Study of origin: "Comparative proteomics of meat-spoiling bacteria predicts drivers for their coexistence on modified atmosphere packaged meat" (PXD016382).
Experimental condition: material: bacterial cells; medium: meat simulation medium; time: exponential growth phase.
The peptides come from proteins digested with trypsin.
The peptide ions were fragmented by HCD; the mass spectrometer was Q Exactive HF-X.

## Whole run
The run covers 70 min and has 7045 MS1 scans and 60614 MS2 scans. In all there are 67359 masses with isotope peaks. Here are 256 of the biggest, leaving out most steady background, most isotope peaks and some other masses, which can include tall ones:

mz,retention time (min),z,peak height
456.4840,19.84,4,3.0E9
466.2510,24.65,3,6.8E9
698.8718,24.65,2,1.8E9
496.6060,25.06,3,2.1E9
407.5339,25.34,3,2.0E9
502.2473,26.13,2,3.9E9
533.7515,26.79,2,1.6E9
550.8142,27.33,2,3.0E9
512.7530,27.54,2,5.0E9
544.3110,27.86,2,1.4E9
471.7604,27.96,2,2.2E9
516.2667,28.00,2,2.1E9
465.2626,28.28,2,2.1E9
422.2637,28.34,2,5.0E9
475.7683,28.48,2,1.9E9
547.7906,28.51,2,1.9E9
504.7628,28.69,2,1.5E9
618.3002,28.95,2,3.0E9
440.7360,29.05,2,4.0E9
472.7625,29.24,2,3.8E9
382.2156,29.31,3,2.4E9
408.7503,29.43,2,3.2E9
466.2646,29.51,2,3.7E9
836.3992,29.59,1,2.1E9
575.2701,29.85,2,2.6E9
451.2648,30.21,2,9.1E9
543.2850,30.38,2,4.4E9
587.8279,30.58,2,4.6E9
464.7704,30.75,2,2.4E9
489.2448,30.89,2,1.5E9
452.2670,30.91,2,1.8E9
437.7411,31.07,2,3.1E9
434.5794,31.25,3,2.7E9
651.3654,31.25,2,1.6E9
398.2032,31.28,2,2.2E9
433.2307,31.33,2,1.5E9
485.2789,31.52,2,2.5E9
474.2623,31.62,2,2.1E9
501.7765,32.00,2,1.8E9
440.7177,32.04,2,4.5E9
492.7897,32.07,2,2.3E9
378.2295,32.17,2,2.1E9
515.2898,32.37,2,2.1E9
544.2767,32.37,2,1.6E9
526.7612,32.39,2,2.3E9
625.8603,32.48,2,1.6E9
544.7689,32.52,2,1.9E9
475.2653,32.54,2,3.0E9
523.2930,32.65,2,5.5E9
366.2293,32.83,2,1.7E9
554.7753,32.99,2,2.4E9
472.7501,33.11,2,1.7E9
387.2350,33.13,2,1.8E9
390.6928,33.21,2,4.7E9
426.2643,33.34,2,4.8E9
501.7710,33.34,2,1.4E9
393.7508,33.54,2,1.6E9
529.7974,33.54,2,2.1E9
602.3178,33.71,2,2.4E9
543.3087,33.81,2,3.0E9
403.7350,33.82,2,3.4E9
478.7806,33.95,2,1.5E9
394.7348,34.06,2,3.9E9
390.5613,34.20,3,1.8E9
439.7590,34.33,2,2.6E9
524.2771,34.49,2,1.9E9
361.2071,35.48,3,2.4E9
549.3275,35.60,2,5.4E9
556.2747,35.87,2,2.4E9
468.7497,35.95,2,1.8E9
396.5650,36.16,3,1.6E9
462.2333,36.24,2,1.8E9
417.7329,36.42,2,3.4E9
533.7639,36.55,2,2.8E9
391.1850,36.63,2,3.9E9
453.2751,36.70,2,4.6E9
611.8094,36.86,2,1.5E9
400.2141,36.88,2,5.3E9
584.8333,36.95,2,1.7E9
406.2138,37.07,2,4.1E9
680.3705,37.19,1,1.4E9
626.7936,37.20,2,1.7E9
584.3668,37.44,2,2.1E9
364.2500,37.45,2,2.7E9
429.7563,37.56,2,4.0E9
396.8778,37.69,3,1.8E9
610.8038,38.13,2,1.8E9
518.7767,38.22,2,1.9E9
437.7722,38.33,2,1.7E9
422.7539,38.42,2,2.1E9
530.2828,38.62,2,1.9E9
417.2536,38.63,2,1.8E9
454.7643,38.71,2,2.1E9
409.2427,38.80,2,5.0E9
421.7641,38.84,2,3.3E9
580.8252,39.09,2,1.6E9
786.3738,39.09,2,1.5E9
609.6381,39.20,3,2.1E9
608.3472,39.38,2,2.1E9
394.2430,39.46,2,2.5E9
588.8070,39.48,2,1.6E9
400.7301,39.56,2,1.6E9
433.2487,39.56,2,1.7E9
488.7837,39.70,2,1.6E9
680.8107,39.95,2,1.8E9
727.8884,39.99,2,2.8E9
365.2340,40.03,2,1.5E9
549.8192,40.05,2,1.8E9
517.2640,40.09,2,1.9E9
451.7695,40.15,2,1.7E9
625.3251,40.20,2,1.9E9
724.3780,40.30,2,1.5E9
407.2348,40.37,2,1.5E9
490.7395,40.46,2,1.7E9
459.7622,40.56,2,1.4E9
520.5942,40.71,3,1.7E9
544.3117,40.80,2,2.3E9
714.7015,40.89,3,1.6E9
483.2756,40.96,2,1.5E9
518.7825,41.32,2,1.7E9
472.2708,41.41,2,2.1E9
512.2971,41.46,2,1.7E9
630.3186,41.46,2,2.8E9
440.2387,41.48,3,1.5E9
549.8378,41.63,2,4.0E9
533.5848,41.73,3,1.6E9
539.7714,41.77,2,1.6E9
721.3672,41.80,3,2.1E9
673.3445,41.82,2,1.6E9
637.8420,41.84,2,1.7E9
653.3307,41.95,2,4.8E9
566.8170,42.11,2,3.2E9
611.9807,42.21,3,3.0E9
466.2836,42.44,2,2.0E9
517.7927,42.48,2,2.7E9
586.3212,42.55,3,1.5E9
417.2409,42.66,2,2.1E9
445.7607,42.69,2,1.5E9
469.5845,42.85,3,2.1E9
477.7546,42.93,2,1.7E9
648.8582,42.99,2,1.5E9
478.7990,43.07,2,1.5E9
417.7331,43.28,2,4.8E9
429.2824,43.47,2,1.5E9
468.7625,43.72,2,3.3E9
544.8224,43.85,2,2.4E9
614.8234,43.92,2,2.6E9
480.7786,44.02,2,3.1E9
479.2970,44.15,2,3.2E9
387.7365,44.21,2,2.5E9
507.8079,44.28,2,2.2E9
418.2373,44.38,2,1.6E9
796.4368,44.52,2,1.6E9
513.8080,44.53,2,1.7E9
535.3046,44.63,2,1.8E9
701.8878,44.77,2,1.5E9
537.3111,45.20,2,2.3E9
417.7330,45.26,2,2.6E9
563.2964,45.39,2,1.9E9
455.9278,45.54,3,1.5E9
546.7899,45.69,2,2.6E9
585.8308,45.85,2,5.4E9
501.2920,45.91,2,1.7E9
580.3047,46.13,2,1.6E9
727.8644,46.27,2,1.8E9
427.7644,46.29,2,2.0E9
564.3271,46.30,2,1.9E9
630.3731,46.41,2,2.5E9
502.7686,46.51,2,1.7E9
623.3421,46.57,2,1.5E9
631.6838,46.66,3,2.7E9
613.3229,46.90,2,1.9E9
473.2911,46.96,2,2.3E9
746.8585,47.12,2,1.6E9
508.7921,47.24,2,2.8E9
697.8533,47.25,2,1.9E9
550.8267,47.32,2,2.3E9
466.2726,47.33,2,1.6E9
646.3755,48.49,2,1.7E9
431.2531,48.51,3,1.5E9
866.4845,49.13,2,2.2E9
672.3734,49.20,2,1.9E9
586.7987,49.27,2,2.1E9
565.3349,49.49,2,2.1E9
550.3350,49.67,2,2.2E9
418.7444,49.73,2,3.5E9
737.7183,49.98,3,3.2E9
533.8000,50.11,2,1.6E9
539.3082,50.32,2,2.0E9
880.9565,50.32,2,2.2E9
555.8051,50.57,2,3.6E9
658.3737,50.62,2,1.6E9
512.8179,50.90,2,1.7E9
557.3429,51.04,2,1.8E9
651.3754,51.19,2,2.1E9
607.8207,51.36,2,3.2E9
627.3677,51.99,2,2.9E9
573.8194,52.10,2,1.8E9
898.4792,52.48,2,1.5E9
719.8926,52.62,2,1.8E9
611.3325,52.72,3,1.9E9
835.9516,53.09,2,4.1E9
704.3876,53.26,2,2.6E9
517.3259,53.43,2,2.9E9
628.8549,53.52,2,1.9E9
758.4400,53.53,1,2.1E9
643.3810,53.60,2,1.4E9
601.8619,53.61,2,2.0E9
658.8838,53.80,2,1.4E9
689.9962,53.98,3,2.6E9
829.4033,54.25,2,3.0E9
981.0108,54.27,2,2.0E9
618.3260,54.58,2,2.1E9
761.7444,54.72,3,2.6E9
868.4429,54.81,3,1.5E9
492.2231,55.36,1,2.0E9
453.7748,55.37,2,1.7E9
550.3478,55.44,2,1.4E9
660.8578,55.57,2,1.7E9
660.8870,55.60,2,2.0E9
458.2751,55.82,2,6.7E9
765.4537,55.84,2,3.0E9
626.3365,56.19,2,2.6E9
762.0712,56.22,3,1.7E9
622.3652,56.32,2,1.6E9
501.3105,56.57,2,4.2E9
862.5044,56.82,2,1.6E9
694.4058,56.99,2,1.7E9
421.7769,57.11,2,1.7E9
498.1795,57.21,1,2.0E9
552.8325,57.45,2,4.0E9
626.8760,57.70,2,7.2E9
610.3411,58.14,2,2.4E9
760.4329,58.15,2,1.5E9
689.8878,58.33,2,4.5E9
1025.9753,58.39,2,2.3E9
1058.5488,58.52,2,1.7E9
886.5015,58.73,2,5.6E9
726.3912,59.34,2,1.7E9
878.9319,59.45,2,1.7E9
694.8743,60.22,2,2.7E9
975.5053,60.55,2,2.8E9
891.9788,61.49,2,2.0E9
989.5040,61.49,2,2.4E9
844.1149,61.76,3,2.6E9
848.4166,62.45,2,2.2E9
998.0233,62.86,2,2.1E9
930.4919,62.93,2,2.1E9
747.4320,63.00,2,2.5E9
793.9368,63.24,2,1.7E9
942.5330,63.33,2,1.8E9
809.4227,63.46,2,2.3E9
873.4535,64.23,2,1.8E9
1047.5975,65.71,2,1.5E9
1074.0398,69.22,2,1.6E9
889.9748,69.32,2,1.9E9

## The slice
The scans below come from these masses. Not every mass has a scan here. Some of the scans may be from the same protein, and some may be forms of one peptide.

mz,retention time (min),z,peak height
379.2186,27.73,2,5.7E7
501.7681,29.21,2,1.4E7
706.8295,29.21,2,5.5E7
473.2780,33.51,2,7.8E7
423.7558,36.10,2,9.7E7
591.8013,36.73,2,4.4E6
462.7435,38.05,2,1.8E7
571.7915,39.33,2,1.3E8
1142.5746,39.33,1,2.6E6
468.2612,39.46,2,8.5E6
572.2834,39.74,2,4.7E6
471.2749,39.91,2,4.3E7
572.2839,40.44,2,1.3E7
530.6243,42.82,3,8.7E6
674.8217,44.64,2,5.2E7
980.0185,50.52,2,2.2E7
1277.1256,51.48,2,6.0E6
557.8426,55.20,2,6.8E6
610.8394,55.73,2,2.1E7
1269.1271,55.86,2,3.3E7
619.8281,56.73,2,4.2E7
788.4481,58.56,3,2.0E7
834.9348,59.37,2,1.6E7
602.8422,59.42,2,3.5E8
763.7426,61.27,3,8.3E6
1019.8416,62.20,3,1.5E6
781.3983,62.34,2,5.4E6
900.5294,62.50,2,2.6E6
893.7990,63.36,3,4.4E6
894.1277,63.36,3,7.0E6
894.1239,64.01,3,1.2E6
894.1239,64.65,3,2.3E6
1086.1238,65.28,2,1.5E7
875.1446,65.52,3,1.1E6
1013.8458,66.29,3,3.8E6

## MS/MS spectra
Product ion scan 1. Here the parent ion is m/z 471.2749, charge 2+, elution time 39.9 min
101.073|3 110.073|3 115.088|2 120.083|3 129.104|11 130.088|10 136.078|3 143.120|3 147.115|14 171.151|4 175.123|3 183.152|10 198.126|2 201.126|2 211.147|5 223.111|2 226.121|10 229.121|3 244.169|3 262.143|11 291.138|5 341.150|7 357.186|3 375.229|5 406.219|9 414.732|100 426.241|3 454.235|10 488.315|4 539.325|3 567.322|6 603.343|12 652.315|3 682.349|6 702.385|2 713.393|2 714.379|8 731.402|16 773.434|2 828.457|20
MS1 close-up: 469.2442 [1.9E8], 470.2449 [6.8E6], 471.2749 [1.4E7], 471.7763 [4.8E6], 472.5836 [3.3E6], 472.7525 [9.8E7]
Sequences that fit: {"LPQDIIDK": "99%"}
From: Acyl-ACP thioesterase (C122C_1508, A0A9Q3XSI2)
Peak identities: 101.073: immonium Q; 129.104: y1-H2O; 130.088: y1-NH3; 147.115: y1; 183.152: a2; 198.126: int. PQ-CO; 201.126: int. DI-CO; 211.147: b2; 226.121: int. PQ; 229.121: int. DI; 262.143: y2; 341.150: int. PQD; 375.229: y3; 406.219: y7-NH3++; 414.732: y7++; 426.241: a4; 454.235: b4; 488.315: y4; 539.325: a5; 567.322: b5; 603.343: y5; 682.349: int. PQDIID; 713.393: y6-H2O; 714.379: y6-NH3; 731.402: y6; 828.457: y7

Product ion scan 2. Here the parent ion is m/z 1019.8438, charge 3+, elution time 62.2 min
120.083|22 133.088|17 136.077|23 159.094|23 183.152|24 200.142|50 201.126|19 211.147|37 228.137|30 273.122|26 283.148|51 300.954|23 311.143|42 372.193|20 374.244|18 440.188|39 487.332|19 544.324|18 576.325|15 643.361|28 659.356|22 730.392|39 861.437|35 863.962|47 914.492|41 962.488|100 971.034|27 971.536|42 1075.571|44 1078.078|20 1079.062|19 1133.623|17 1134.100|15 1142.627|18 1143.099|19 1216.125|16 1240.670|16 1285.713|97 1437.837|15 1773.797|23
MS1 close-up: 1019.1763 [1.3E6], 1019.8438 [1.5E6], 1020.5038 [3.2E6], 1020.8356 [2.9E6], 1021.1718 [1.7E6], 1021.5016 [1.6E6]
Sequences that fit: {"YFEWM[Oxidation]QDVITPEFLATHEVTDINLK picked at isotope +2": "50%", "YFEWM[Oxidation]Q[Deamidated]DVITPEFLATHEVTDINLK picked at isotope +1": "25%", "YFEW[Oxidation]MQDVITPEFLATHEVTDINLK picked at isotope +2": "15%"}
From: Acyl-ACP thioesterase (C122C_1508, A0A9Q3XSI2)
Peak identities (top candidate): 120.083: immonium F; 136.077: immonium Y; 159.094: immonium W; 200.142: int. IN-CO; 201.126: int. VT; 228.137: int. IN; 283.148: a2; 311.143: b2; 374.244: y3; 440.188: b3; 487.332: y4; 863.962: y15++; 914.492: y16++; 971.034: y17++; 971.536: y17++ 13C; 1078.078: y19++; 1240.670: y11

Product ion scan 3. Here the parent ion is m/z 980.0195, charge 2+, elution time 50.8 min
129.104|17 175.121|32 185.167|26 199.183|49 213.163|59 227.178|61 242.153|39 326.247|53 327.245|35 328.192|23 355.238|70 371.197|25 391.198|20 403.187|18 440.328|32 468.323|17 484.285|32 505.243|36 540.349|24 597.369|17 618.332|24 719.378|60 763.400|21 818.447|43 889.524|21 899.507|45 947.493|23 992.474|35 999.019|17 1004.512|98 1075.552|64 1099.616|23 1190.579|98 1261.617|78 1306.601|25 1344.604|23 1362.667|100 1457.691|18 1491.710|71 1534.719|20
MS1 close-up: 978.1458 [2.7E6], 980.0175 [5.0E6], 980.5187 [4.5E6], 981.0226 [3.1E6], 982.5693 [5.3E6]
Sequences that fit: {"ILAGLETADAGEVTLNSER": "99%"}
From: a variant or close relative of Amino acid ABC transporter ATP-binding protein (KII88_03190, A0AB35FYW8)
Peak identities: 175.121: y1; 199.183: a2; 227.178: b2; 242.153: int. LAG; 327.245: a4; 355.238: b4; 371.197: int. AGLE; 391.198: y3; 440.328: a5; 468.323: b5; 505.243: y4; 597.369: b6; 618.332: y5; 719.378: y6; 818.447: y7; 947.493: y8; 1004.512: y9; 1075.552: y10; 1190.579: y11; 1261.617: y12; 1362.667: y13; 1491.710: y14
Another precursor seems to contribute: VLLVDIDAQGNATSGSGVDK, 2+, precursor 980.02. Ions: 213.163: b2; 326.247: b3; 540.349: b5; 992.474: y11; 1306.601: y14; 1534.719: y16

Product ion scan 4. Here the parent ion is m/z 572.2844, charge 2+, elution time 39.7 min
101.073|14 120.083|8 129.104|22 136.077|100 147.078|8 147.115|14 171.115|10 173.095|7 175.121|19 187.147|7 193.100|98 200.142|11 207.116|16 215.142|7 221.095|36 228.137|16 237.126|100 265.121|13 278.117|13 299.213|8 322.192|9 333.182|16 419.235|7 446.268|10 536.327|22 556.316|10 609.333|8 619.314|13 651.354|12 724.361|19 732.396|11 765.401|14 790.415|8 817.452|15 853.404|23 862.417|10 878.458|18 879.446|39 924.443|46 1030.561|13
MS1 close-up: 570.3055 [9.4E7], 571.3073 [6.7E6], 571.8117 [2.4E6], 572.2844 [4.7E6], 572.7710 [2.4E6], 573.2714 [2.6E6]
Sequences that fit: {"TYNNN[Deamidated]TIFR": "98%"}
From: Amino acid ABC transporter ATP-binding protein (KII88_03190, A0AB35FYW8)
Peak identities: 120.083: immonium F; 136.077: immonium Y; 175.121: y1; 187.147: int. TI-CO; 215.142: int. TI; 237.126: a2; 265.121: b2; 278.117: int. YN; 322.192: y2; 536.327: y4; 651.354: y5; 765.401: y6; 862.417: y7-NH3; 879.446: y7

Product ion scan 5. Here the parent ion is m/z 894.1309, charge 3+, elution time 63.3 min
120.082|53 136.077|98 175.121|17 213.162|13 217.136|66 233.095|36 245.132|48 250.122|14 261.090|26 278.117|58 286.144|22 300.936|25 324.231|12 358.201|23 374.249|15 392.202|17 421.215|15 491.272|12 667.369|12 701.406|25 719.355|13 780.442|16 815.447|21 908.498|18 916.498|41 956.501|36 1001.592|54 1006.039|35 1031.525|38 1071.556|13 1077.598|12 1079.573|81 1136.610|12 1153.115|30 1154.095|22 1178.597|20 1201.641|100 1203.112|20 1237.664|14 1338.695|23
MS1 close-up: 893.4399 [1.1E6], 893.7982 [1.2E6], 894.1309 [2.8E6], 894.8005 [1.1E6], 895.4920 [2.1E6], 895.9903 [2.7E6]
Sequences that fit: {"YNPFFVSRPFVFFDTNGNEIIR picked at isotope +1": "99%"}
From: Acyl-ACP thioesterase (C122C_1508, A0A9Q3XSI2)
Peak identities: 120.082: immonium F; 136.077: immonium Y; 175.121: y1; 217.136: int. PF-CO; 245.132: int. PF; 250.122: a2; 261.090: b2-NH3; 278.117: b2; 392.202: int. PFF; 491.272: int. PFFV; 701.406: y6; 815.447: y7; 916.498: y8; 956.501: y16++; 1006.039: y17++; 1031.525: y9; 1079.573: y18++; 1153.115: y19++; 1178.597: y10; 1201.641: y20++

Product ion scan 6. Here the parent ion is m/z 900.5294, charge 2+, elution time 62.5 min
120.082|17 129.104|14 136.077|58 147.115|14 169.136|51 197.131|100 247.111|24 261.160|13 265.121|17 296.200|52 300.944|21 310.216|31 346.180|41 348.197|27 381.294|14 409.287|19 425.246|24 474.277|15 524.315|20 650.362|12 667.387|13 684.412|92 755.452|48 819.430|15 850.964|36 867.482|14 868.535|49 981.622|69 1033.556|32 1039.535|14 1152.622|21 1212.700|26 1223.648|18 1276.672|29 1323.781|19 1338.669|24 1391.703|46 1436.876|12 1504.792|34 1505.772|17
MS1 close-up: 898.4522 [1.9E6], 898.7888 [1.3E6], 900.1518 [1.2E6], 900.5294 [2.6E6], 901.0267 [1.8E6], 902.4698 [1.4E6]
Sequences that fit: {"YTVLDNIILAPINVNK": "99%"}
From: a variant or close relative of Amino acid ABC transporter ATP-binding protein (KII88_03190, A0AB35FYW8)
Peak identities: 129.104: y1-H2O; 136.077: immonium Y; 147.115: y1; 247.111: b2-H2O; 261.160: y2; 265.121: b2; 346.180: b3-H2O; 474.277: y4; 667.387: y6-NH3; 684.412: y6; 755.452: y7; 819.430: b7; 868.535: y8; 981.622: y9; 1323.781: y12; 1436.876: y13

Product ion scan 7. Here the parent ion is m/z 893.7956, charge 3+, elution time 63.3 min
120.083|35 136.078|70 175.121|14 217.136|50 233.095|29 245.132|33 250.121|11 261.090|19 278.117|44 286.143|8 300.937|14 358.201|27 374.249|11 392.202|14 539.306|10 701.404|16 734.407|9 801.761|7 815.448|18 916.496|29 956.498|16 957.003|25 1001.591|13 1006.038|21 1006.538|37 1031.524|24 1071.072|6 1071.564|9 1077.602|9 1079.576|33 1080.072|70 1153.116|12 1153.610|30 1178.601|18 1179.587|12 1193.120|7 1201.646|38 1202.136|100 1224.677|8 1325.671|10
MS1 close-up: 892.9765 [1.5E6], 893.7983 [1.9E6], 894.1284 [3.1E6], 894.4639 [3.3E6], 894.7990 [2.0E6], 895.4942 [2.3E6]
Sequences that fit: {"YNPFFVSRPFVFFDTNGNEIIR": "99%"}
From: Acyl-ACP thioesterase (C122C_1508, A0A9Q3XSI2)
Peak identities: 120.083: immonium F; 136.078: immonium Y; 175.121: y1; 250.121: a2; 261.090: b2-NH3; 278.117: b2; 392.202: int. PFF; 701.404: y6; 734.407: int. PFFVSR; 815.448: y7; 916.496: y8; 956.498: y16++; 957.003: y16++ 13C; 1006.038: y17++; 1006.538: y17++ 13C; 1031.524: y9; 1079.576: y18++; 1080.072: y18++ 13C; 1153.116: y19++; 1153.610: y19++ 13C; 1178.601: y10; 1193.120: y20-NH3++; 1201.646: y20++; 1325.671: y11

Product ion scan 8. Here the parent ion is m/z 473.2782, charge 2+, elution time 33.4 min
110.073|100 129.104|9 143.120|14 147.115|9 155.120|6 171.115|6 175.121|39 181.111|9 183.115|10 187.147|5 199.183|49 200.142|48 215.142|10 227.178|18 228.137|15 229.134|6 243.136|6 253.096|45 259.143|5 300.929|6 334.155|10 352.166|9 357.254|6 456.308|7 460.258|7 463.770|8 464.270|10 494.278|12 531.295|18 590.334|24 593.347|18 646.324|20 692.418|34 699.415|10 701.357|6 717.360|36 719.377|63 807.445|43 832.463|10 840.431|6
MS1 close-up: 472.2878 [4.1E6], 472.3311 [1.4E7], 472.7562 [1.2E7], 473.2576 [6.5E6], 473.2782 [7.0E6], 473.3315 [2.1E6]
Sequences that fit: {"LLESVQTR": "99%"}
From: Uncharacterized protein (C122C_1014, A0A9Q3SXK3)
Peak identities: 175.121: y1; 199.183: a2; 227.178: b2; 259.143: y2-NH3; 464.270: precursor-H2O++; 590.334: y5; 719.377: y6; 832.463: y7
Another precursor seems to contribute: HDVVAFTR, 2+, precursor 472.75. Ions: 253.096: b2; 352.166: b3; 494.278: y4; 593.347: y5; 692.418: y6; 807.445: y7

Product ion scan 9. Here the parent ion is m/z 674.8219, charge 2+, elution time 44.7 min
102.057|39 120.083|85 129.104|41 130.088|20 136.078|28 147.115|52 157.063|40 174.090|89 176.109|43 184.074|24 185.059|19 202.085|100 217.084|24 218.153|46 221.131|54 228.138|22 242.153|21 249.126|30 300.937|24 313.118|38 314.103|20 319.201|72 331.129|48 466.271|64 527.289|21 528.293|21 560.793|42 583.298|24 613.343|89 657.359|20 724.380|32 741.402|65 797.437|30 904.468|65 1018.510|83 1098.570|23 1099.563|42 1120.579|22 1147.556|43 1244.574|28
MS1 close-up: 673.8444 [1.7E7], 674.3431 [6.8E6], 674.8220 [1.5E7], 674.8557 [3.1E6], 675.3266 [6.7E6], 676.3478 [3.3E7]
Sequences that fit: {"NSENYQFFTAK": "99%"}
From: Uncharacterized protein (C122C_1014, A0A9Q3SXK3)
Peak identities: 102.057: immonium E; 120.083: immonium F; 129.104: y1-H2O; 130.088: y1-NH3; 136.078: immonium Y; 147.115: y1; 174.090: a2; 184.074: b2-H2O; 185.059: b2-NH3; 202.085: b2; 217.084: int. SE; 218.153: y2; 221.131: int. FT-CO; 249.126: int. FT; 313.118: b3-H2O; 314.103: b3-NH3; 319.201: y3; 331.129: b3; 466.271: y4; 613.343: y5; 724.380: y6-NH3; 741.402: y6; 904.468: y7; 1018.510: y8; 1147.556: y9

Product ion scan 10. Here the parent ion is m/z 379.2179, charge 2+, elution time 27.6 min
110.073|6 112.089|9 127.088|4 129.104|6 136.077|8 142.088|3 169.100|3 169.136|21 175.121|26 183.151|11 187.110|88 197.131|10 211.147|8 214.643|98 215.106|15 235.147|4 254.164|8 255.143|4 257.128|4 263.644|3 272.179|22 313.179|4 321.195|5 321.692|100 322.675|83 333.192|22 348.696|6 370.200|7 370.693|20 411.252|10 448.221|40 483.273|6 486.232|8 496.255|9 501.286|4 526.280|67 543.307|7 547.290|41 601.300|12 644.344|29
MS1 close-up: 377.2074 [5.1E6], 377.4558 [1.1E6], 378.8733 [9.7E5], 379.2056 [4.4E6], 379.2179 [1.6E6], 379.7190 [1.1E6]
Sequences that fit: {"LPVDGTR": "99%"}
From: Amino acid ABC transporter ATP-binding protein (KII88_03190, A0AB35FYW8)
Peak identities: 112.089: immonium R-NH3; 175.121: y1; 183.151: a2; 211.147: b2; 322.675: y6++; 333.192: y3; 448.221: y4; 547.290: y5; 644.344: y6

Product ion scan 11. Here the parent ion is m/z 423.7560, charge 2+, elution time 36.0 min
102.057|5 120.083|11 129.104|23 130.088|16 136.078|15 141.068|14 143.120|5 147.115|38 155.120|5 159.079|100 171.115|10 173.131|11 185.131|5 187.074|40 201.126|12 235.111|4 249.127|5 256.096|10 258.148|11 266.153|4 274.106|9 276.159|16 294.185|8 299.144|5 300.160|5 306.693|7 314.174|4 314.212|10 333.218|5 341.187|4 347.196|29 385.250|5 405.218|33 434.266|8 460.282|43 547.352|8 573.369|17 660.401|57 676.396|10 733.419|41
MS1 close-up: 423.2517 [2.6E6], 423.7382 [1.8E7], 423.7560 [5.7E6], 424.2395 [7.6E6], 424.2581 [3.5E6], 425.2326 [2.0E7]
Sequences that fit: {"LGELTSVK": "99%"}
From: Uncharacterized protein (C122C_1014, A0A9Q3SXK3)
Peak identities: 102.057: immonium E; 129.104: y1-H2O; 130.088: y1-NH3; 143.120: a2; 147.115: y1; 171.115: b2; 300.160: b3; 333.218: y3; 434.266: y4; 547.352: y5; 676.396: y6; 733.419: y7

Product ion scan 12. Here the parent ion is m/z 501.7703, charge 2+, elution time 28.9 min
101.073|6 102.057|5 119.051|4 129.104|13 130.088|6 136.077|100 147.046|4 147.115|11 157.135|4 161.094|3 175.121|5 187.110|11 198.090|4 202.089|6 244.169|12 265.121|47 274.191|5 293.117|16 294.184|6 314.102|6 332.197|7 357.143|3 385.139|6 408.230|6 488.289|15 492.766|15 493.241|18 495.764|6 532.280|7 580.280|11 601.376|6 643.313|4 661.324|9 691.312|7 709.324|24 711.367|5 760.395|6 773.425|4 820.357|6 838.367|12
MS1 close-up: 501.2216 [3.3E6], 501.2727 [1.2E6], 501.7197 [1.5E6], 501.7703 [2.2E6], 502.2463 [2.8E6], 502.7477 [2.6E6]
Sequences that fit: {"QSDALGVGQK": "90%"}
From: Acyl-ACP thioesterase (C122C_1508, A0A9Q3XSI2)
Peak identities: 101.073: a1; 129.104: y1-H2O; 130.088: y1-NH3; 147.115: y1; 198.090: b2-H2O; 314.102: b3-NH3; 332.197: y3; 385.139: b4-NH3; 488.289: y5; 492.766: precursor-H2O++; 601.376: y6

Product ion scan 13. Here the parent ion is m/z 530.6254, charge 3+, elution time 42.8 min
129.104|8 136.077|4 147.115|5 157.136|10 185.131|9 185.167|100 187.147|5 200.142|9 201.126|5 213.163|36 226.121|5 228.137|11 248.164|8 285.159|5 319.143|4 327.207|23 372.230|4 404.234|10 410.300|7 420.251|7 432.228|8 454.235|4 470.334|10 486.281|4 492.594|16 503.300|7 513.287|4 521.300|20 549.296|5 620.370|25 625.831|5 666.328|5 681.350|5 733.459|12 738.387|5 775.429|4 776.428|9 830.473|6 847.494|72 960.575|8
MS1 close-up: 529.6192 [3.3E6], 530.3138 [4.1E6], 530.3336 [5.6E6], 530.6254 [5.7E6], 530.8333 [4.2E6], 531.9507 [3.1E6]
Sequences that fit: {"LPQDIIDKYQAER picked at isotope +1": "50%"}
From: Acyl-ACP thioesterase (C122C_1508, A0A9Q3XSI2), if the peptide is right
Peak identities: 136.077: immonium Y; 454.235: b4; 549.296: b5-H2O; 625.831: y10++; 666.328: y5; 681.350: y11-NH3++; 738.387: y12++

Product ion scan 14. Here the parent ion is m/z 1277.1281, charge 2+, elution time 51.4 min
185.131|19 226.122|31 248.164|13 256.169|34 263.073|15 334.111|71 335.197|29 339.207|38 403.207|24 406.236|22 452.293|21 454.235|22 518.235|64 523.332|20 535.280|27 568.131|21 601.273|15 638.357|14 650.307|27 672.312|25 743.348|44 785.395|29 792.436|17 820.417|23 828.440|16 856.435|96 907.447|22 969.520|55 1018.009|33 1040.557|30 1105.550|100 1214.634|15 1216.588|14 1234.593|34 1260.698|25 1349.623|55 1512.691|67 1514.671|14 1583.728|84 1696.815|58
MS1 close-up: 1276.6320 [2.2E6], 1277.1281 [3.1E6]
Sequences that fit: {"ALAM[Oxidation]DPQILAYDEPTSGLDEASTK picked at isotope +1": "99%"}
From: Amino acid ABC transporter ATP-binding protein (KII88_03190, A0AB35FYW8)
Peak identities: 185.131: b2; 226.122: int. PQ; 248.164: y2; 256.169: b3; 263.073: int. M[Oxidation]D; 334.111: int. AM[Oxidation]D; 335.197: y3; 339.207: b4-CH4SO; 403.207: b4; 406.236: y4; 452.293: int. PQIL; 454.235: b5-CH4SO; 518.235: b5; 523.332: int. PQILA; 535.280: y5; 650.307: y6; 743.348: b7; 792.436: b8-CH4SO; 820.417: y8; 828.440: a8; 856.435: b8; 907.447: y9; 969.520: b9; 1018.009: y19++; 1040.557: b10; 1105.550: y11; 1216.588: y12-H2O; 1234.593: y12; 1349.623: y13; 1512.691: y14; 1583.728: y15; 1696.815: y16

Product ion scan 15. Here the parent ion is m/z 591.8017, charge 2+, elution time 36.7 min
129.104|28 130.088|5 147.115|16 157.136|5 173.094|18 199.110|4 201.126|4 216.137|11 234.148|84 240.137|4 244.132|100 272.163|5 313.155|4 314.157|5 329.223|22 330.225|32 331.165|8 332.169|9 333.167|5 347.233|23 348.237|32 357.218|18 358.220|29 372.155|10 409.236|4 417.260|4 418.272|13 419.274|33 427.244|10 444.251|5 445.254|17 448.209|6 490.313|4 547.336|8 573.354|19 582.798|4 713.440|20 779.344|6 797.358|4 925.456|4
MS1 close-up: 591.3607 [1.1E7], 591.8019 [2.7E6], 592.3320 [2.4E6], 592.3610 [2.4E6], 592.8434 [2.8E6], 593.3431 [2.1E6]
Sequences that fit: no reliable match

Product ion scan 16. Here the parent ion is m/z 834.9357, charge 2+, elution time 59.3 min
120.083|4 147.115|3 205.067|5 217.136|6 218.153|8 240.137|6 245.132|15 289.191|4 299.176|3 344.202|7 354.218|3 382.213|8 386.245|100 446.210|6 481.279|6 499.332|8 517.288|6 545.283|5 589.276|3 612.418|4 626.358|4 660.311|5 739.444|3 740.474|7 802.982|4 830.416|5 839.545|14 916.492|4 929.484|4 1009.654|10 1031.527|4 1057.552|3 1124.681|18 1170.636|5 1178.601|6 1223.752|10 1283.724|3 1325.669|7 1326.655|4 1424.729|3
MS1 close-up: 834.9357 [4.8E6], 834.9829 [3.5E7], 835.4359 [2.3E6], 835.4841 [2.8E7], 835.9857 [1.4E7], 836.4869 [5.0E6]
Relative to scan 7, the neutral mass is about 1010.51 Da lighter. Shared peaks include that scan's y8, y9, y10 and y11.
Sequences that fit: {"PFVFFDTNGNEIIR": "90%"}
From: Acyl-ACP thioesterase (C122C_1508, A0A9Q3XSI2)
Peak identities: 120.083: immonium F; 217.136: a2; 245.132: b2; 344.202: b3; 916.492: y8; 1031.527: y9; 1178.601: y10; 1325.669: y11; 1424.729: y12

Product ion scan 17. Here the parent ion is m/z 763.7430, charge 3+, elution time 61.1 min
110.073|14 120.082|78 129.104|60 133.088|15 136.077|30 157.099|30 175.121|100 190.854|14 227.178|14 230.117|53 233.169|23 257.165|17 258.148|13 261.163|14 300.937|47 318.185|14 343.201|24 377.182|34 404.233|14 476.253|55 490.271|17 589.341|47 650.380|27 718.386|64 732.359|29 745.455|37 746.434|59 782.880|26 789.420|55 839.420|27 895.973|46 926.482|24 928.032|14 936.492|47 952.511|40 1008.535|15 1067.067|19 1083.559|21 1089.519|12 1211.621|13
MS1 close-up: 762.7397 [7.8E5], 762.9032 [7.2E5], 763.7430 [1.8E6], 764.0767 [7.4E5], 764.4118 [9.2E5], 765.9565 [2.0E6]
Sequences that fit: {"GVTQLIITHDQFFAEIVSDR": "99%"}
From: Amino acid ABC transporter ATP-binding protein (KII88_03190, A0AB35FYW8)
Peak identities: 110.073: immonium H; 120.082: immonium F; 129.104: a2; 157.099: b2; 175.121: y1; 227.178: int. LI; 230.117: y4-NH3++; 258.148: b3; 343.201: int. TQL; 377.182: y3; 476.253: y4; 589.341: y5; 718.386: y6; 732.359: y12++; 782.880: y13++; 789.420: y7; 839.420: y14++; 895.973: y15++; 936.492: y8; 952.511: y16++; 1067.067: y18++; 1083.559: y9; 1211.621: y10

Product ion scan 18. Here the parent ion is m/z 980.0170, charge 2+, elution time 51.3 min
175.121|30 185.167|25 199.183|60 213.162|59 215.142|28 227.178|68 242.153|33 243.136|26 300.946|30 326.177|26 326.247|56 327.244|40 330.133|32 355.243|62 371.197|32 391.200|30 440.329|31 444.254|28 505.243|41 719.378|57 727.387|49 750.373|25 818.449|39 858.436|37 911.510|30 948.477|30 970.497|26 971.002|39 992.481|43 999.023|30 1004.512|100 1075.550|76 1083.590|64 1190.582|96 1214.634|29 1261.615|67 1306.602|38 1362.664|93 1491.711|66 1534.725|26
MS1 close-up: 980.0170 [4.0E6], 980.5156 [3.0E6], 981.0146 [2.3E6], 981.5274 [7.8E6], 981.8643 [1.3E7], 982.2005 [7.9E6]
Same precursor as scan 3 and at about the same time. Recurring here: scan 3's y6, y7, y9, y10, y11, y12, y13 and y14.
Sequences that fit: {"ILAGLETADAGEVTLNSER": "99%"}
From: a variant or close relative of Amino acid ABC transporter ATP-binding protein (KII88_03190, A0AB35FYW8)
Peak identities: 175.121: y1; 199.183: a2; 215.142: int. TL; 227.178: b2; 242.153: int. LAG; 243.136: int. LE; 371.197: int. AGLE; 391.200: y3; 505.243: y4; 719.378: y6; 818.449: y7; 1004.512: y9; 1075.550: y10; 1190.582: y11; 1261.615: y12; 1362.664: y13; 1491.711: y14

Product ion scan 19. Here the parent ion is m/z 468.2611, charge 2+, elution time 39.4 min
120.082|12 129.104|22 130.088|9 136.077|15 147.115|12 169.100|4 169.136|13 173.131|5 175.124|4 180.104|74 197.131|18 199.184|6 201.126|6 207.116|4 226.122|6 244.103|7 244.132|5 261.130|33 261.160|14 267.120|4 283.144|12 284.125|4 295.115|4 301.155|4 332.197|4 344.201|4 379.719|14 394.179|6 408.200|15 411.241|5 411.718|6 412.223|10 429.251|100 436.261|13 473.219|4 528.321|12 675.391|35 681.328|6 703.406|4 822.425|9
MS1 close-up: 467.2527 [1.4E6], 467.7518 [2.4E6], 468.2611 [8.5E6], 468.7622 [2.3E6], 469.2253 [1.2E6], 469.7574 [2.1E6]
Sequences that fit: {"LM[Oxidation]FVPANK": "99%"}
From: Uncharacterized protein (C122C_1014, A0A9Q3SXK3)
Peak identities: 120.082: immonium F; 129.104: y1-H2O; 130.088: y1-NH3; 147.115: y1; 169.100: int. PA; 197.131: b2-CH4SO; 244.132: y2-NH3; 261.130: b2; 261.160: y2; 267.120: int. M[Oxidation]F-CO; 283.144: int. PAN; 295.115: int. M[Oxidation]F; 332.197: y3; 344.201: b3-CH4SO; 379.719: y7-CH4SO++; 408.200: b3; 411.241: y4-H2O; 411.718: y7++; 412.223: y4-NH3; 429.251: y4; 436.261: precursor-CH4SO++; 528.321: y5; 675.391: y6; 822.425: y7

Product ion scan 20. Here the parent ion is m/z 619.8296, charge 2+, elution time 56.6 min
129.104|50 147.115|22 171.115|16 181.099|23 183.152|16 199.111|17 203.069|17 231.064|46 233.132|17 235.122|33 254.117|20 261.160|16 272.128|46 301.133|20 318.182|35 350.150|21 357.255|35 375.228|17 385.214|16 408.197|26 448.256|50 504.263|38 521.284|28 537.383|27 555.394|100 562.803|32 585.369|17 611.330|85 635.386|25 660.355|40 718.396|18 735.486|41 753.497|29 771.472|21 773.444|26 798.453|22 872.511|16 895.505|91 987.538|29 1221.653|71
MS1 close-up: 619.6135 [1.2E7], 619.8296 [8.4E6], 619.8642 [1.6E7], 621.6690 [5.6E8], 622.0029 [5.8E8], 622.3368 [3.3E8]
Sequences that fit: {"DDLPYFLVEK": "99%"}
From: Uncharacterized protein (C122C_1014, A0A9Q3SXK3)
Peak identities: 129.104: y1-H2O; 147.115: y1; 203.069: a2; 231.064: b2; 375.228: y3; 408.197: int. PYF; 448.256: y7++; 521.284: int. LPYF; 635.386: y5; 798.453: y6; 895.505: y7

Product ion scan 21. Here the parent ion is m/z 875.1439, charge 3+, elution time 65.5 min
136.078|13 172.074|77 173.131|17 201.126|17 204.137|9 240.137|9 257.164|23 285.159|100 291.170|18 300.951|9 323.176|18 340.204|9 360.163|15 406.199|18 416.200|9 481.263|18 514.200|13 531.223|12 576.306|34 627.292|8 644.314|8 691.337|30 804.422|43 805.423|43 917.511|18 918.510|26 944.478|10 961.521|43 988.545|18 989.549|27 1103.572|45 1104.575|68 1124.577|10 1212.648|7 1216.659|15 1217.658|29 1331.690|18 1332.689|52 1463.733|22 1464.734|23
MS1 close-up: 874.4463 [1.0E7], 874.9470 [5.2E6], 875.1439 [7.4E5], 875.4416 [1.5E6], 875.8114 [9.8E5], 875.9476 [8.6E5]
Sequences that fit: {"SILDTLGMLNKAELYPFQLSGGQK": "60%"}
From: Amino acid ABC transporter ATP-binding protein (KII88_03190, A0AB35FYW8), if the peptide is right
Peak identities: 136.078: immonium Y; 173.131: a2; 201.126: b2; 481.263: y9++; 944.478: y9-NH3; 961.521: y9; 1124.577: y10

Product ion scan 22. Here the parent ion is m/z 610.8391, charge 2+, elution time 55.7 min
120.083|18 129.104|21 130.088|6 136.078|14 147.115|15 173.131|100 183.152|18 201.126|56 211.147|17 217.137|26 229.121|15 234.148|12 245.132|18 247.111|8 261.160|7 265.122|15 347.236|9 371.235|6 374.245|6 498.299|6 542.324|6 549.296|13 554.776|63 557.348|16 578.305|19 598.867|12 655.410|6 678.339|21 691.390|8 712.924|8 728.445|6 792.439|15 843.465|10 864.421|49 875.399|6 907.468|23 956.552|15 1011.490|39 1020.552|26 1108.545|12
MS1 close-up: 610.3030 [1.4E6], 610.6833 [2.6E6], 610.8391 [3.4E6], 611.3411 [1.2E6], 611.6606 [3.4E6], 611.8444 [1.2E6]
Sequences that fit: {"SILDTLGM[Oxidation]LNK": "99%"}
From: Amino acid ABC transporter ATP-binding protein (KII88_03190, A0AB35FYW8)
Peak identities: 129.104: y1-H2O; 130.088: y1-NH3; 147.115: y1; 173.131: a2; 201.126: b2; 261.160: y2; 374.245: y3; 578.305: y5; 691.390: y6; 728.445: y7-CH4SO; 792.439: y7; 843.465: y8-CH4SO; 907.468: y8; 956.552: y9-CH4SO; 1020.552: y9

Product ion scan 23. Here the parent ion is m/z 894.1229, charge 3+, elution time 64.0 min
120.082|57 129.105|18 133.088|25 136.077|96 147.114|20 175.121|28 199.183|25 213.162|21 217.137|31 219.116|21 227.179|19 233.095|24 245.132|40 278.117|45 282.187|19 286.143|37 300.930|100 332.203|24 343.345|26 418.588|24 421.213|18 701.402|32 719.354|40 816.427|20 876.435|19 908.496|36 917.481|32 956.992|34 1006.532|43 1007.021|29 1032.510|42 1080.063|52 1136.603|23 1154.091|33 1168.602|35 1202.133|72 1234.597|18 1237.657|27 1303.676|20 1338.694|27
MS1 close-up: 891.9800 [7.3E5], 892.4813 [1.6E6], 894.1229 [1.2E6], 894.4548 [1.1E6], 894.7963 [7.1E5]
Compared with scan 7, the neutral mass is about 0.98 Da heavier. Shared peaks include scan 7's b2, y1 and y6. Moved by the same mass, divided by the ion's charge: that scan's y7 to 816.427, y8 to 917.481, y9 to 1032.510, y16++ to 956.992, y17++ to 1006.532.
Sequences that fit: {"YNPFFVSRPFVFFDTN[Deamidated]GNEIIR": "90%"}
From: Acyl-ACP thioesterase (C122C_1508, A0A9Q3XSI2)
Peak identities: 120.082: immonium F; 136.077: immonium Y; 175.121: y1; 199.183: int. II-CO; 217.137: int. PF-CO; 227.179: int. II; 245.132: int. PF; 278.117: b2; 701.402: y6; 816.427: y7; 917.481: y8; 956.992: y16++; 1006.532: y17++; 1032.510: y9; 1080.063: y18++; 1202.133: y20++

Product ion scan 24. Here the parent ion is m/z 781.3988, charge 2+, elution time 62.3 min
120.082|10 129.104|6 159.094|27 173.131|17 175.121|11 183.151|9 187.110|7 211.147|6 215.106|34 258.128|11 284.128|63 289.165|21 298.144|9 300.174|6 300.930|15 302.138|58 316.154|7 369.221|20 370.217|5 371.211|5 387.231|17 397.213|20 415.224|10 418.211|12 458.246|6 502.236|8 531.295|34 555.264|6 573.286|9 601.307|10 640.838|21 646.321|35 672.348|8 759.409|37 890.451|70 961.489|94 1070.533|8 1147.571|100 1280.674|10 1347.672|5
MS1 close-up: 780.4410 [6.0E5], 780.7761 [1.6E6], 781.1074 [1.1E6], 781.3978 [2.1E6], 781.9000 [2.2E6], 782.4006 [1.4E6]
Sequences that fit: {"VDSIWAMIDIENR": "99%"}
From: Acyl-ACP thioesterase (C122C_1508, A0A9Q3XSI2)
Peak identities: 159.094: immonium W; 175.121: y1; 187.110: a2; 215.106: b2; 258.128: int. WA; 284.128: b3-H2O; 289.165: y2; 298.144: int. DSI-H2O; 300.174: int. IW; 302.138: b3; 316.154: int. DSI; 371.211: int. IWA; 387.231: a4; 397.213: b4-H2O; 415.224: b4; 418.211: y3; 458.246: int. SIWA; 502.236: int. DSIW; 531.295: y4; 601.307: b5; 646.321: y5; 672.348: b6; 759.409: y6; 890.451: y7; 961.489: y8; 1147.571: y9

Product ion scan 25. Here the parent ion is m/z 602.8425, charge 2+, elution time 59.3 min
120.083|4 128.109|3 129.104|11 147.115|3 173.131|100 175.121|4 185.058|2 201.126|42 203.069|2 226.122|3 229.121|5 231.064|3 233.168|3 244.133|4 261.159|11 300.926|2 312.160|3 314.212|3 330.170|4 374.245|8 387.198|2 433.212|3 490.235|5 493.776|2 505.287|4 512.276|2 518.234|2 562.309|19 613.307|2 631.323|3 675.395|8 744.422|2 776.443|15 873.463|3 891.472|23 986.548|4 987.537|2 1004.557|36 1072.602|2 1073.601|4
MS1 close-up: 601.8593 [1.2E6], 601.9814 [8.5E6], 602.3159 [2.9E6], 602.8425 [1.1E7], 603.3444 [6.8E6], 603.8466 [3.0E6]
Relative to scan 22, this peptide measures about 15.99 Da lighter. The peaks in common include that scan's b2, y1, y2 and y3. Moved by the same mass: that scan's y5 to 562.309, y6 to 675.395, y7 to 776.443, y8 to 891.472, y9 to 1004.557.
Sequences that fit: {"SILDTLGMLNK": "99%"}
From: Amino acid ABC transporter ATP-binding protein (KII88_03190, A0AB35FYW8)
Peak identities: 129.104: y1-H2O; 147.115: y1; 173.131: a2; 201.126: b2; 229.121: int. LD; 244.133: y2-NH3; 261.159: y2; 312.160: int. LDT-H2O; 314.212: b3; 330.170: int. LDT; 374.245: y3; 493.776: y9-H2O++; 505.287: y4; 512.276: b5-H2O; 562.309: y5; 675.395: y6; 776.443: y7; 873.463: y8-H2O; 891.472: y8; 986.548: y9-H2O; 987.537: y9-NH3; 1004.557: y9

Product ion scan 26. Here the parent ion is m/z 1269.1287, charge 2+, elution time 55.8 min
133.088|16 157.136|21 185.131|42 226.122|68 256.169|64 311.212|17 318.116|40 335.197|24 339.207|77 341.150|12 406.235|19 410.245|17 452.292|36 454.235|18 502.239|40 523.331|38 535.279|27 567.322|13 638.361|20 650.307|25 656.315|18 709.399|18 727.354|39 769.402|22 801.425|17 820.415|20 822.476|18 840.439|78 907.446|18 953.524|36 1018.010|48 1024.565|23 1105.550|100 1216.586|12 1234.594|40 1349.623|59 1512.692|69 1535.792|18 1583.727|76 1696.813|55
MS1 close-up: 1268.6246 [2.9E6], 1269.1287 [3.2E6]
Sequences that fit: {"ALAMDPQILAYDEPTSGLDEASTK picked at isotope +1": "99%"}
From: Amino acid ABC transporter ATP-binding protein (KII88_03190, A0AB35FYW8)
Peak identities: 157.136: a2; 185.131: b2; 226.122: int. PQ; 256.169: b3; 318.116: int. AMD; 335.197: y3; 339.207: int. PQI; 341.150: int. DPQ; 406.235: y4; 452.292: int. PQIL; 454.235: int. DPQI; 502.239: b5; 523.331: int. PQILA; 535.279: y5; 650.307: y6; 727.354: b7; 820.415: y8; 840.439: b8; 907.446: y9; 953.524: b9; 1018.010: y19++; 1024.565: b10; 1105.550: y11; 1216.586: y12-H2O; 1234.594: y12; 1349.623: y13; 1512.692: y14; 1583.727: y15; 1696.813: y16

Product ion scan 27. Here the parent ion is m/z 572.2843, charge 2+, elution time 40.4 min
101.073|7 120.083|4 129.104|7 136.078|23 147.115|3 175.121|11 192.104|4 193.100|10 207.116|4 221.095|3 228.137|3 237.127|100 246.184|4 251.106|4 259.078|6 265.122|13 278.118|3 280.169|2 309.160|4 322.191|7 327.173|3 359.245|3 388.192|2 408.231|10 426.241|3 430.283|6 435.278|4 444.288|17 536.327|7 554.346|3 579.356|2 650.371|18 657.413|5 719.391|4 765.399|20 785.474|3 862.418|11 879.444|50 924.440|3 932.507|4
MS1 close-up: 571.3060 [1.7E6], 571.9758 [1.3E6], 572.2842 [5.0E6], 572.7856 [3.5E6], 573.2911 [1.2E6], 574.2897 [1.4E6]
Same precursor as scan 4. A modification may sit on another residue here, which would move the fragments between the two sites. Shared peaks include that scan's b2, y1, y2, y4, y6 and y7.
Sequences that fit: {"TYNN[Deamidated]NTIFR": "98%"}
From: Amino acid ABC transporter ATP-binding protein (KII88_03190, A0AB35FYW8)
Peak identities: 120.083: immonium F; 136.078: immonium Y; 175.121: y1; 237.127: a2; 265.122: b2; 278.118: int. YN; 322.191: y2; 435.278: y3; 536.327: y4; 650.371: y5; 765.399: y6; 862.418: y7-NH3; 879.444: y7

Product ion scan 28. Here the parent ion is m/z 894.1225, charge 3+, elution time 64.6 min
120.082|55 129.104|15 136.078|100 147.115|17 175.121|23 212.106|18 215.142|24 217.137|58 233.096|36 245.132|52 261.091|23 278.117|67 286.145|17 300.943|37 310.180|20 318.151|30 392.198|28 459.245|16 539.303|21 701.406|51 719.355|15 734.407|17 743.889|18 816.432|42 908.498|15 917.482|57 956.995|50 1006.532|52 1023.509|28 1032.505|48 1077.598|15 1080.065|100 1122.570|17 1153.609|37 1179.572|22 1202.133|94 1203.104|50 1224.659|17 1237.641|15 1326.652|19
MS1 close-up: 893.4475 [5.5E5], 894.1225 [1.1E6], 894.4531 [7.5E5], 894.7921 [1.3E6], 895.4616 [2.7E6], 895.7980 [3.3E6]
The same precursor as scan 23. Shared peaks include scan 23's y6, y7, y8, y9, y16++, y17++, y18++ and y20++.
Sequences that fit: {"YNPFFVSRPFVFFDTN[Deamidated]GNEIIR": "98%"}
From: Acyl-ACP thioesterase (C122C_1508, A0A9Q3XSI2)
Peak identities: 120.082: immonium F; 136.078: immonium Y; 175.121: y1; 212.106: int. NP; 217.137: int. PF-CO; 245.132: int. PF; 261.091: b2-NH3; 278.117: b2; 459.245: y8++; 701.406: y6; 734.407: int. PFFVSR; 816.432: y7; 917.482: y8; 956.995: y16++; 1006.532: y17++; 1032.505: y9; 1080.065: y18++; 1153.609: y19++; 1179.572: y10; 1202.133: y20++; 1237.641: b10-H2O; 1326.652: y11

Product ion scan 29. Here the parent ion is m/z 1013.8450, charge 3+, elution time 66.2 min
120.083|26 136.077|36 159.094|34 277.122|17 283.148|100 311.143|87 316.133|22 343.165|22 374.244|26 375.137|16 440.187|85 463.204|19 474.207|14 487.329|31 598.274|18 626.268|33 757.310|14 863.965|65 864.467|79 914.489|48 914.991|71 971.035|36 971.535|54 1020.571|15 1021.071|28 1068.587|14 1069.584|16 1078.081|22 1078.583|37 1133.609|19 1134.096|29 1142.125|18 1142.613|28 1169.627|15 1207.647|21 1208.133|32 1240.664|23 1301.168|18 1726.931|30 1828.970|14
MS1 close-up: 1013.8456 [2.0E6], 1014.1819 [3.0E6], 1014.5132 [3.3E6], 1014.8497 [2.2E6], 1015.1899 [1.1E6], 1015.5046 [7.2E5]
Sequences that fit: {"YFEWMQDVITPEFLATHEVTDINLK": "99%"}
From: Acyl-ACP thioesterase (C122C_1508, A0A9Q3XSI2)
Peak identities: 120.083: immonium F; 136.077: immonium Y; 159.094: immonium W; 277.122: int. FE; 283.148: a2; 311.143: b2; 316.133: int. EW; 343.165: int. QDV; 374.244: y3; 375.137: int. MQD; 440.187: b3; 463.204: int. FEW; 474.207: int. MQDV; 487.329: y4; 598.274: a4; 626.268: b4; 757.310: b5; 863.965: y15++; 864.467: y15++ 13C; 914.489: y16++; 914.991: y16++ 13C; 971.035: y17++; 971.535: y17++ 13C; 1020.571: y18++; 1021.071: y18++ 13C; 1068.587: y9; 1069.584: y9 13C; 1078.081: y19++; 1078.583: y19++ 13C; 1169.627: y10; 1240.664: y11; 1726.931: y15

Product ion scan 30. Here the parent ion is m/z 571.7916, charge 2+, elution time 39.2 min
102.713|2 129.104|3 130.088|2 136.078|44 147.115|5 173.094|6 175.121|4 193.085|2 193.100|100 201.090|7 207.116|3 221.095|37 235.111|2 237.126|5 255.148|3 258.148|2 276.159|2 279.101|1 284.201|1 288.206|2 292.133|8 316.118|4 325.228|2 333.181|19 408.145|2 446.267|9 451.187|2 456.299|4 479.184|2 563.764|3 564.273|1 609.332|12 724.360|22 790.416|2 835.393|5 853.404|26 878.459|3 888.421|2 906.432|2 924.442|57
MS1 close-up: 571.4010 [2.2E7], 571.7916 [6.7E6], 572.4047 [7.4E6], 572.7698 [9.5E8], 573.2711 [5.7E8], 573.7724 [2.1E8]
Sequences that fit: {"TYNNNTIFR": "90%"}
From: Amino acid ABC transporter ATP-binding protein (KII88_03190, A0AB35FYW8)
Peak identities: 136.078: immonium Y; 175.121: y1; 237.126: a2; 878.459: y7

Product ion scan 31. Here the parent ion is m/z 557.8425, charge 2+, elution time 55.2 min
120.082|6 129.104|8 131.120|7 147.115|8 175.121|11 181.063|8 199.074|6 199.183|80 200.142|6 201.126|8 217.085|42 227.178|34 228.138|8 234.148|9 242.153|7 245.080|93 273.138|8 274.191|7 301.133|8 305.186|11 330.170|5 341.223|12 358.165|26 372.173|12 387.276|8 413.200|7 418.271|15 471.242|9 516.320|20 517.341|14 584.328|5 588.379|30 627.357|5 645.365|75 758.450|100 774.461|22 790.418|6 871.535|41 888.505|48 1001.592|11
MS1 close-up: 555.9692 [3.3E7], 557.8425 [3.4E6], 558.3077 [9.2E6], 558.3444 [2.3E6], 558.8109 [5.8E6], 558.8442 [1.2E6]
Sequences that fit: {"ILNWAVLASK": "99%"}
From: Acyl-ACP thioesterase (C122C_1508, A0A9Q3XSI2)
Peak identities: 129.104: y1-H2O; 147.115: y1; 199.183: a2; 227.178: b2; 234.148: y2; 305.186: y3; 341.223: b3; 372.173: int. NWA; 418.271: y4; 471.242: int. NWAV; 517.341: y5; 588.379: y6; 774.461: y7; 888.505: y8; 1001.592: y9

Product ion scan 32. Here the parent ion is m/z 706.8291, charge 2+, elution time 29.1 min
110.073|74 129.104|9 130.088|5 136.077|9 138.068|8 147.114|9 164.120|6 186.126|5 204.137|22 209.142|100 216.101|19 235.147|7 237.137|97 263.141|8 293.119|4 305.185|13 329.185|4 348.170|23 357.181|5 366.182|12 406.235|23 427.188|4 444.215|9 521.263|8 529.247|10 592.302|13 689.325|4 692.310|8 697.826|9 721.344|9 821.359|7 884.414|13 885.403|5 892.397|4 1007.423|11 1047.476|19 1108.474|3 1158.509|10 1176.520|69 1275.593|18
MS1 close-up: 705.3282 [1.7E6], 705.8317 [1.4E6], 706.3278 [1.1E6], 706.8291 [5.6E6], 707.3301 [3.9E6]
Sequences that fit: {"HVEYYEADTTGK": "99%"}
From: Acyl-ACP thioesterase (C122C_1508, A0A9Q3XSI2)
Peak identities: 110.073: immonium H; 129.104: y1-H2O; 130.088: y1-NH3; 136.077: immonium Y; 147.114: y1; 186.126: y2-H2O; 204.137: y2; 209.142: a2; 237.137: b2; 293.119: int. EY; 305.185: y3; 348.170: b3-H2O; 366.182: b3; 406.235: y4; 521.263: y5; 529.247: b4; 592.302: y6; 692.310: b5; 697.826: precursor-H2O++; 721.344: y7; 821.359: b6; 884.414: y8; 892.397: b7; 1007.423: b8; 1047.476: y9; 1108.474: b9; 1158.509: y10-H2O; 1176.520: y10; 1275.593: y11

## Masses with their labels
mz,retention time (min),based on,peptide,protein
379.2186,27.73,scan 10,LPVDGTR,Amino acid ABC transporter ATP-binding protein (A0AB35FYW8)
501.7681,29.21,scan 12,QSDALGVGQK,Acyl-ACP thioesterase (A0A9Q3XSI2)
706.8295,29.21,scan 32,HVEYYEADTTGK,Acyl-ACP thioesterase (A0A9Q3XSI2)
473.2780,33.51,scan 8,LLESVQTR,Uncharacterized protein (A0A9Q3SXK3)
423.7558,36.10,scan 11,LGELTSVK,Uncharacterized protein (A0A9Q3SXK3)
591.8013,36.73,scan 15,not assigned,-
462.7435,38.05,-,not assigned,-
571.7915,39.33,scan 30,TYNNNTIFR,Amino acid ABC transporter ATP-binding protein (A0AB35FYW8)
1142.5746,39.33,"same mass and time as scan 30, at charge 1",TYNNNTIFR,Amino acid ABC transporter ATP-binding protein (A0AB35FYW8)
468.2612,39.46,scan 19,LM[Oxidation]FVPANK,Uncharacterized protein (A0A9Q3SXK3)
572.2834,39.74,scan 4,TYNNN[Deamidated]TIFR,Amino acid ABC transporter ATP-binding protein (A0AB35FYW8)
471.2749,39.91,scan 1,LPQDIIDK,Acyl-ACP thioesterase (A0A9Q3XSI2)
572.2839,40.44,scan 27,TYNN[Deamidated]NTIFR,Amino acid ABC transporter ATP-binding protein (A0AB35FYW8)
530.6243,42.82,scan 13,LPQDIIDKYQAER picked at isotope +1 (uncertain),"Acyl-ACP thioesterase (A0A9Q3XSI2), if the peptide is right"
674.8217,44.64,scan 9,NSENYQFFTAK,Uncharacterized protein (A0A9Q3SXK3)
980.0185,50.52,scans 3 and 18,ILAGLETADAGEVTLNSER,a variant or close relative of Amino acid ABC transporter ATP-binding protein (A0AB35FYW8)
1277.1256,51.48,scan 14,ALAM[Oxidation]DPQILAYDEPTSGLDEASTK picked at isotope +1,Amino acid ABC transporter ATP-binding protein (A0AB35FYW8)
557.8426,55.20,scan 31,ILNWAVLASK,Acyl-ACP thioesterase (A0A9Q3XSI2)
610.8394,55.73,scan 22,SILDTLGM[Oxidation]LNK,Amino acid ABC transporter ATP-binding protein (A0AB35FYW8)
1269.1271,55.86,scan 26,ALAMDPQILAYDEPTSGLDEASTK picked at isotope +1,Amino acid ABC transporter ATP-binding protein (A0AB35FYW8)
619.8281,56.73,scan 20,DDLPYFLVEK,Uncharacterized protein (A0A9Q3SXK3)
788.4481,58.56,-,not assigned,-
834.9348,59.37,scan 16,PFVFFDTNGNEIIR,Acyl-ACP thioesterase (A0A9Q3XSI2)
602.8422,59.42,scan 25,SILDTLGMLNK,Amino acid ABC transporter ATP-binding protein (A0AB35FYW8)
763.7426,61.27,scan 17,GVTQLIITHDQFFAEIVSDR,Amino acid ABC transporter ATP-binding protein (A0AB35FYW8)
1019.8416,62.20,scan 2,YFEWM[Oxidation]QDVITPEFLATHEVTDINLK picked at isotope +2 (modification uncertain),Acyl-ACP thioesterase (A0A9Q3XSI2)
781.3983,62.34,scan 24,VDSIWAMIDIENR,Acyl-ACP thioesterase (A0A9Q3XSI2)
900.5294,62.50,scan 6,YTVLDNIILAPINVNK,a variant or close relative of Amino acid ABC transporter ATP-binding protein (A0AB35FYW8)
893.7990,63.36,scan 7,YNPFFVSRPFVFFDTNGNEIIR,Acyl-ACP thioesterase (A0A9Q3XSI2)
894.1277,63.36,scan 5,YNPFFVSRPFVFFDTNGNEIIR picked at isotope +1,Acyl-ACP thioesterase (A0A9Q3XSI2)
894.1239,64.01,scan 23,YNPFFVSRPFVFFDTN[Deamidated]GNEIIR,Acyl-ACP thioesterase (A0A9Q3XSI2)
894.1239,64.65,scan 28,YNPFFVSRPFVFFDTN[Deamidated]GNEIIR,Acyl-ACP thioesterase (A0A9Q3XSI2)
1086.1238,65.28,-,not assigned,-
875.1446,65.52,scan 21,SILDTLGMLNKAELYPFQLSGGQK (uncertain),"Amino acid ABC transporter ATP-binding protein (A0AB35FYW8), if the peptide is right"
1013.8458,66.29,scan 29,YFEWMQDVITPEFLATHEVTDINLK,Acyl-ACP thioesterase (A0A9Q3XSI2)

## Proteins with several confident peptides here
- Scans 1, 2, 5, 7, 12, 16, 23, 24, 28, 29, 31 and 32: 8 peptides of Acyl-ACP thioesterase (C122C_1508, A0A9Q3XSI2). These scans cover residues 9-20, 26-35, 37-46, 83-117, 122-129 and 176-200 of its 245 residues. Scan 13 may belong here too.
- Scans 3, 4, 6, 10, 14, 17, 18, 22, 25, 26, 27 and 30: 7 peptides of Amino acid ABC transporter ATP-binding protein (KII88_03190, A0AB35FYW8) or of its close relatives. Scan 21 may belong here too.
- Scans 8, 9, 11, 19 and 20: 5 peptides of Uncharacterized protein (C122C_1014, A0A9Q3SXK3). These scans cover residues 13-33, 63-70, 97-104 and 108-115 of its 122 residues.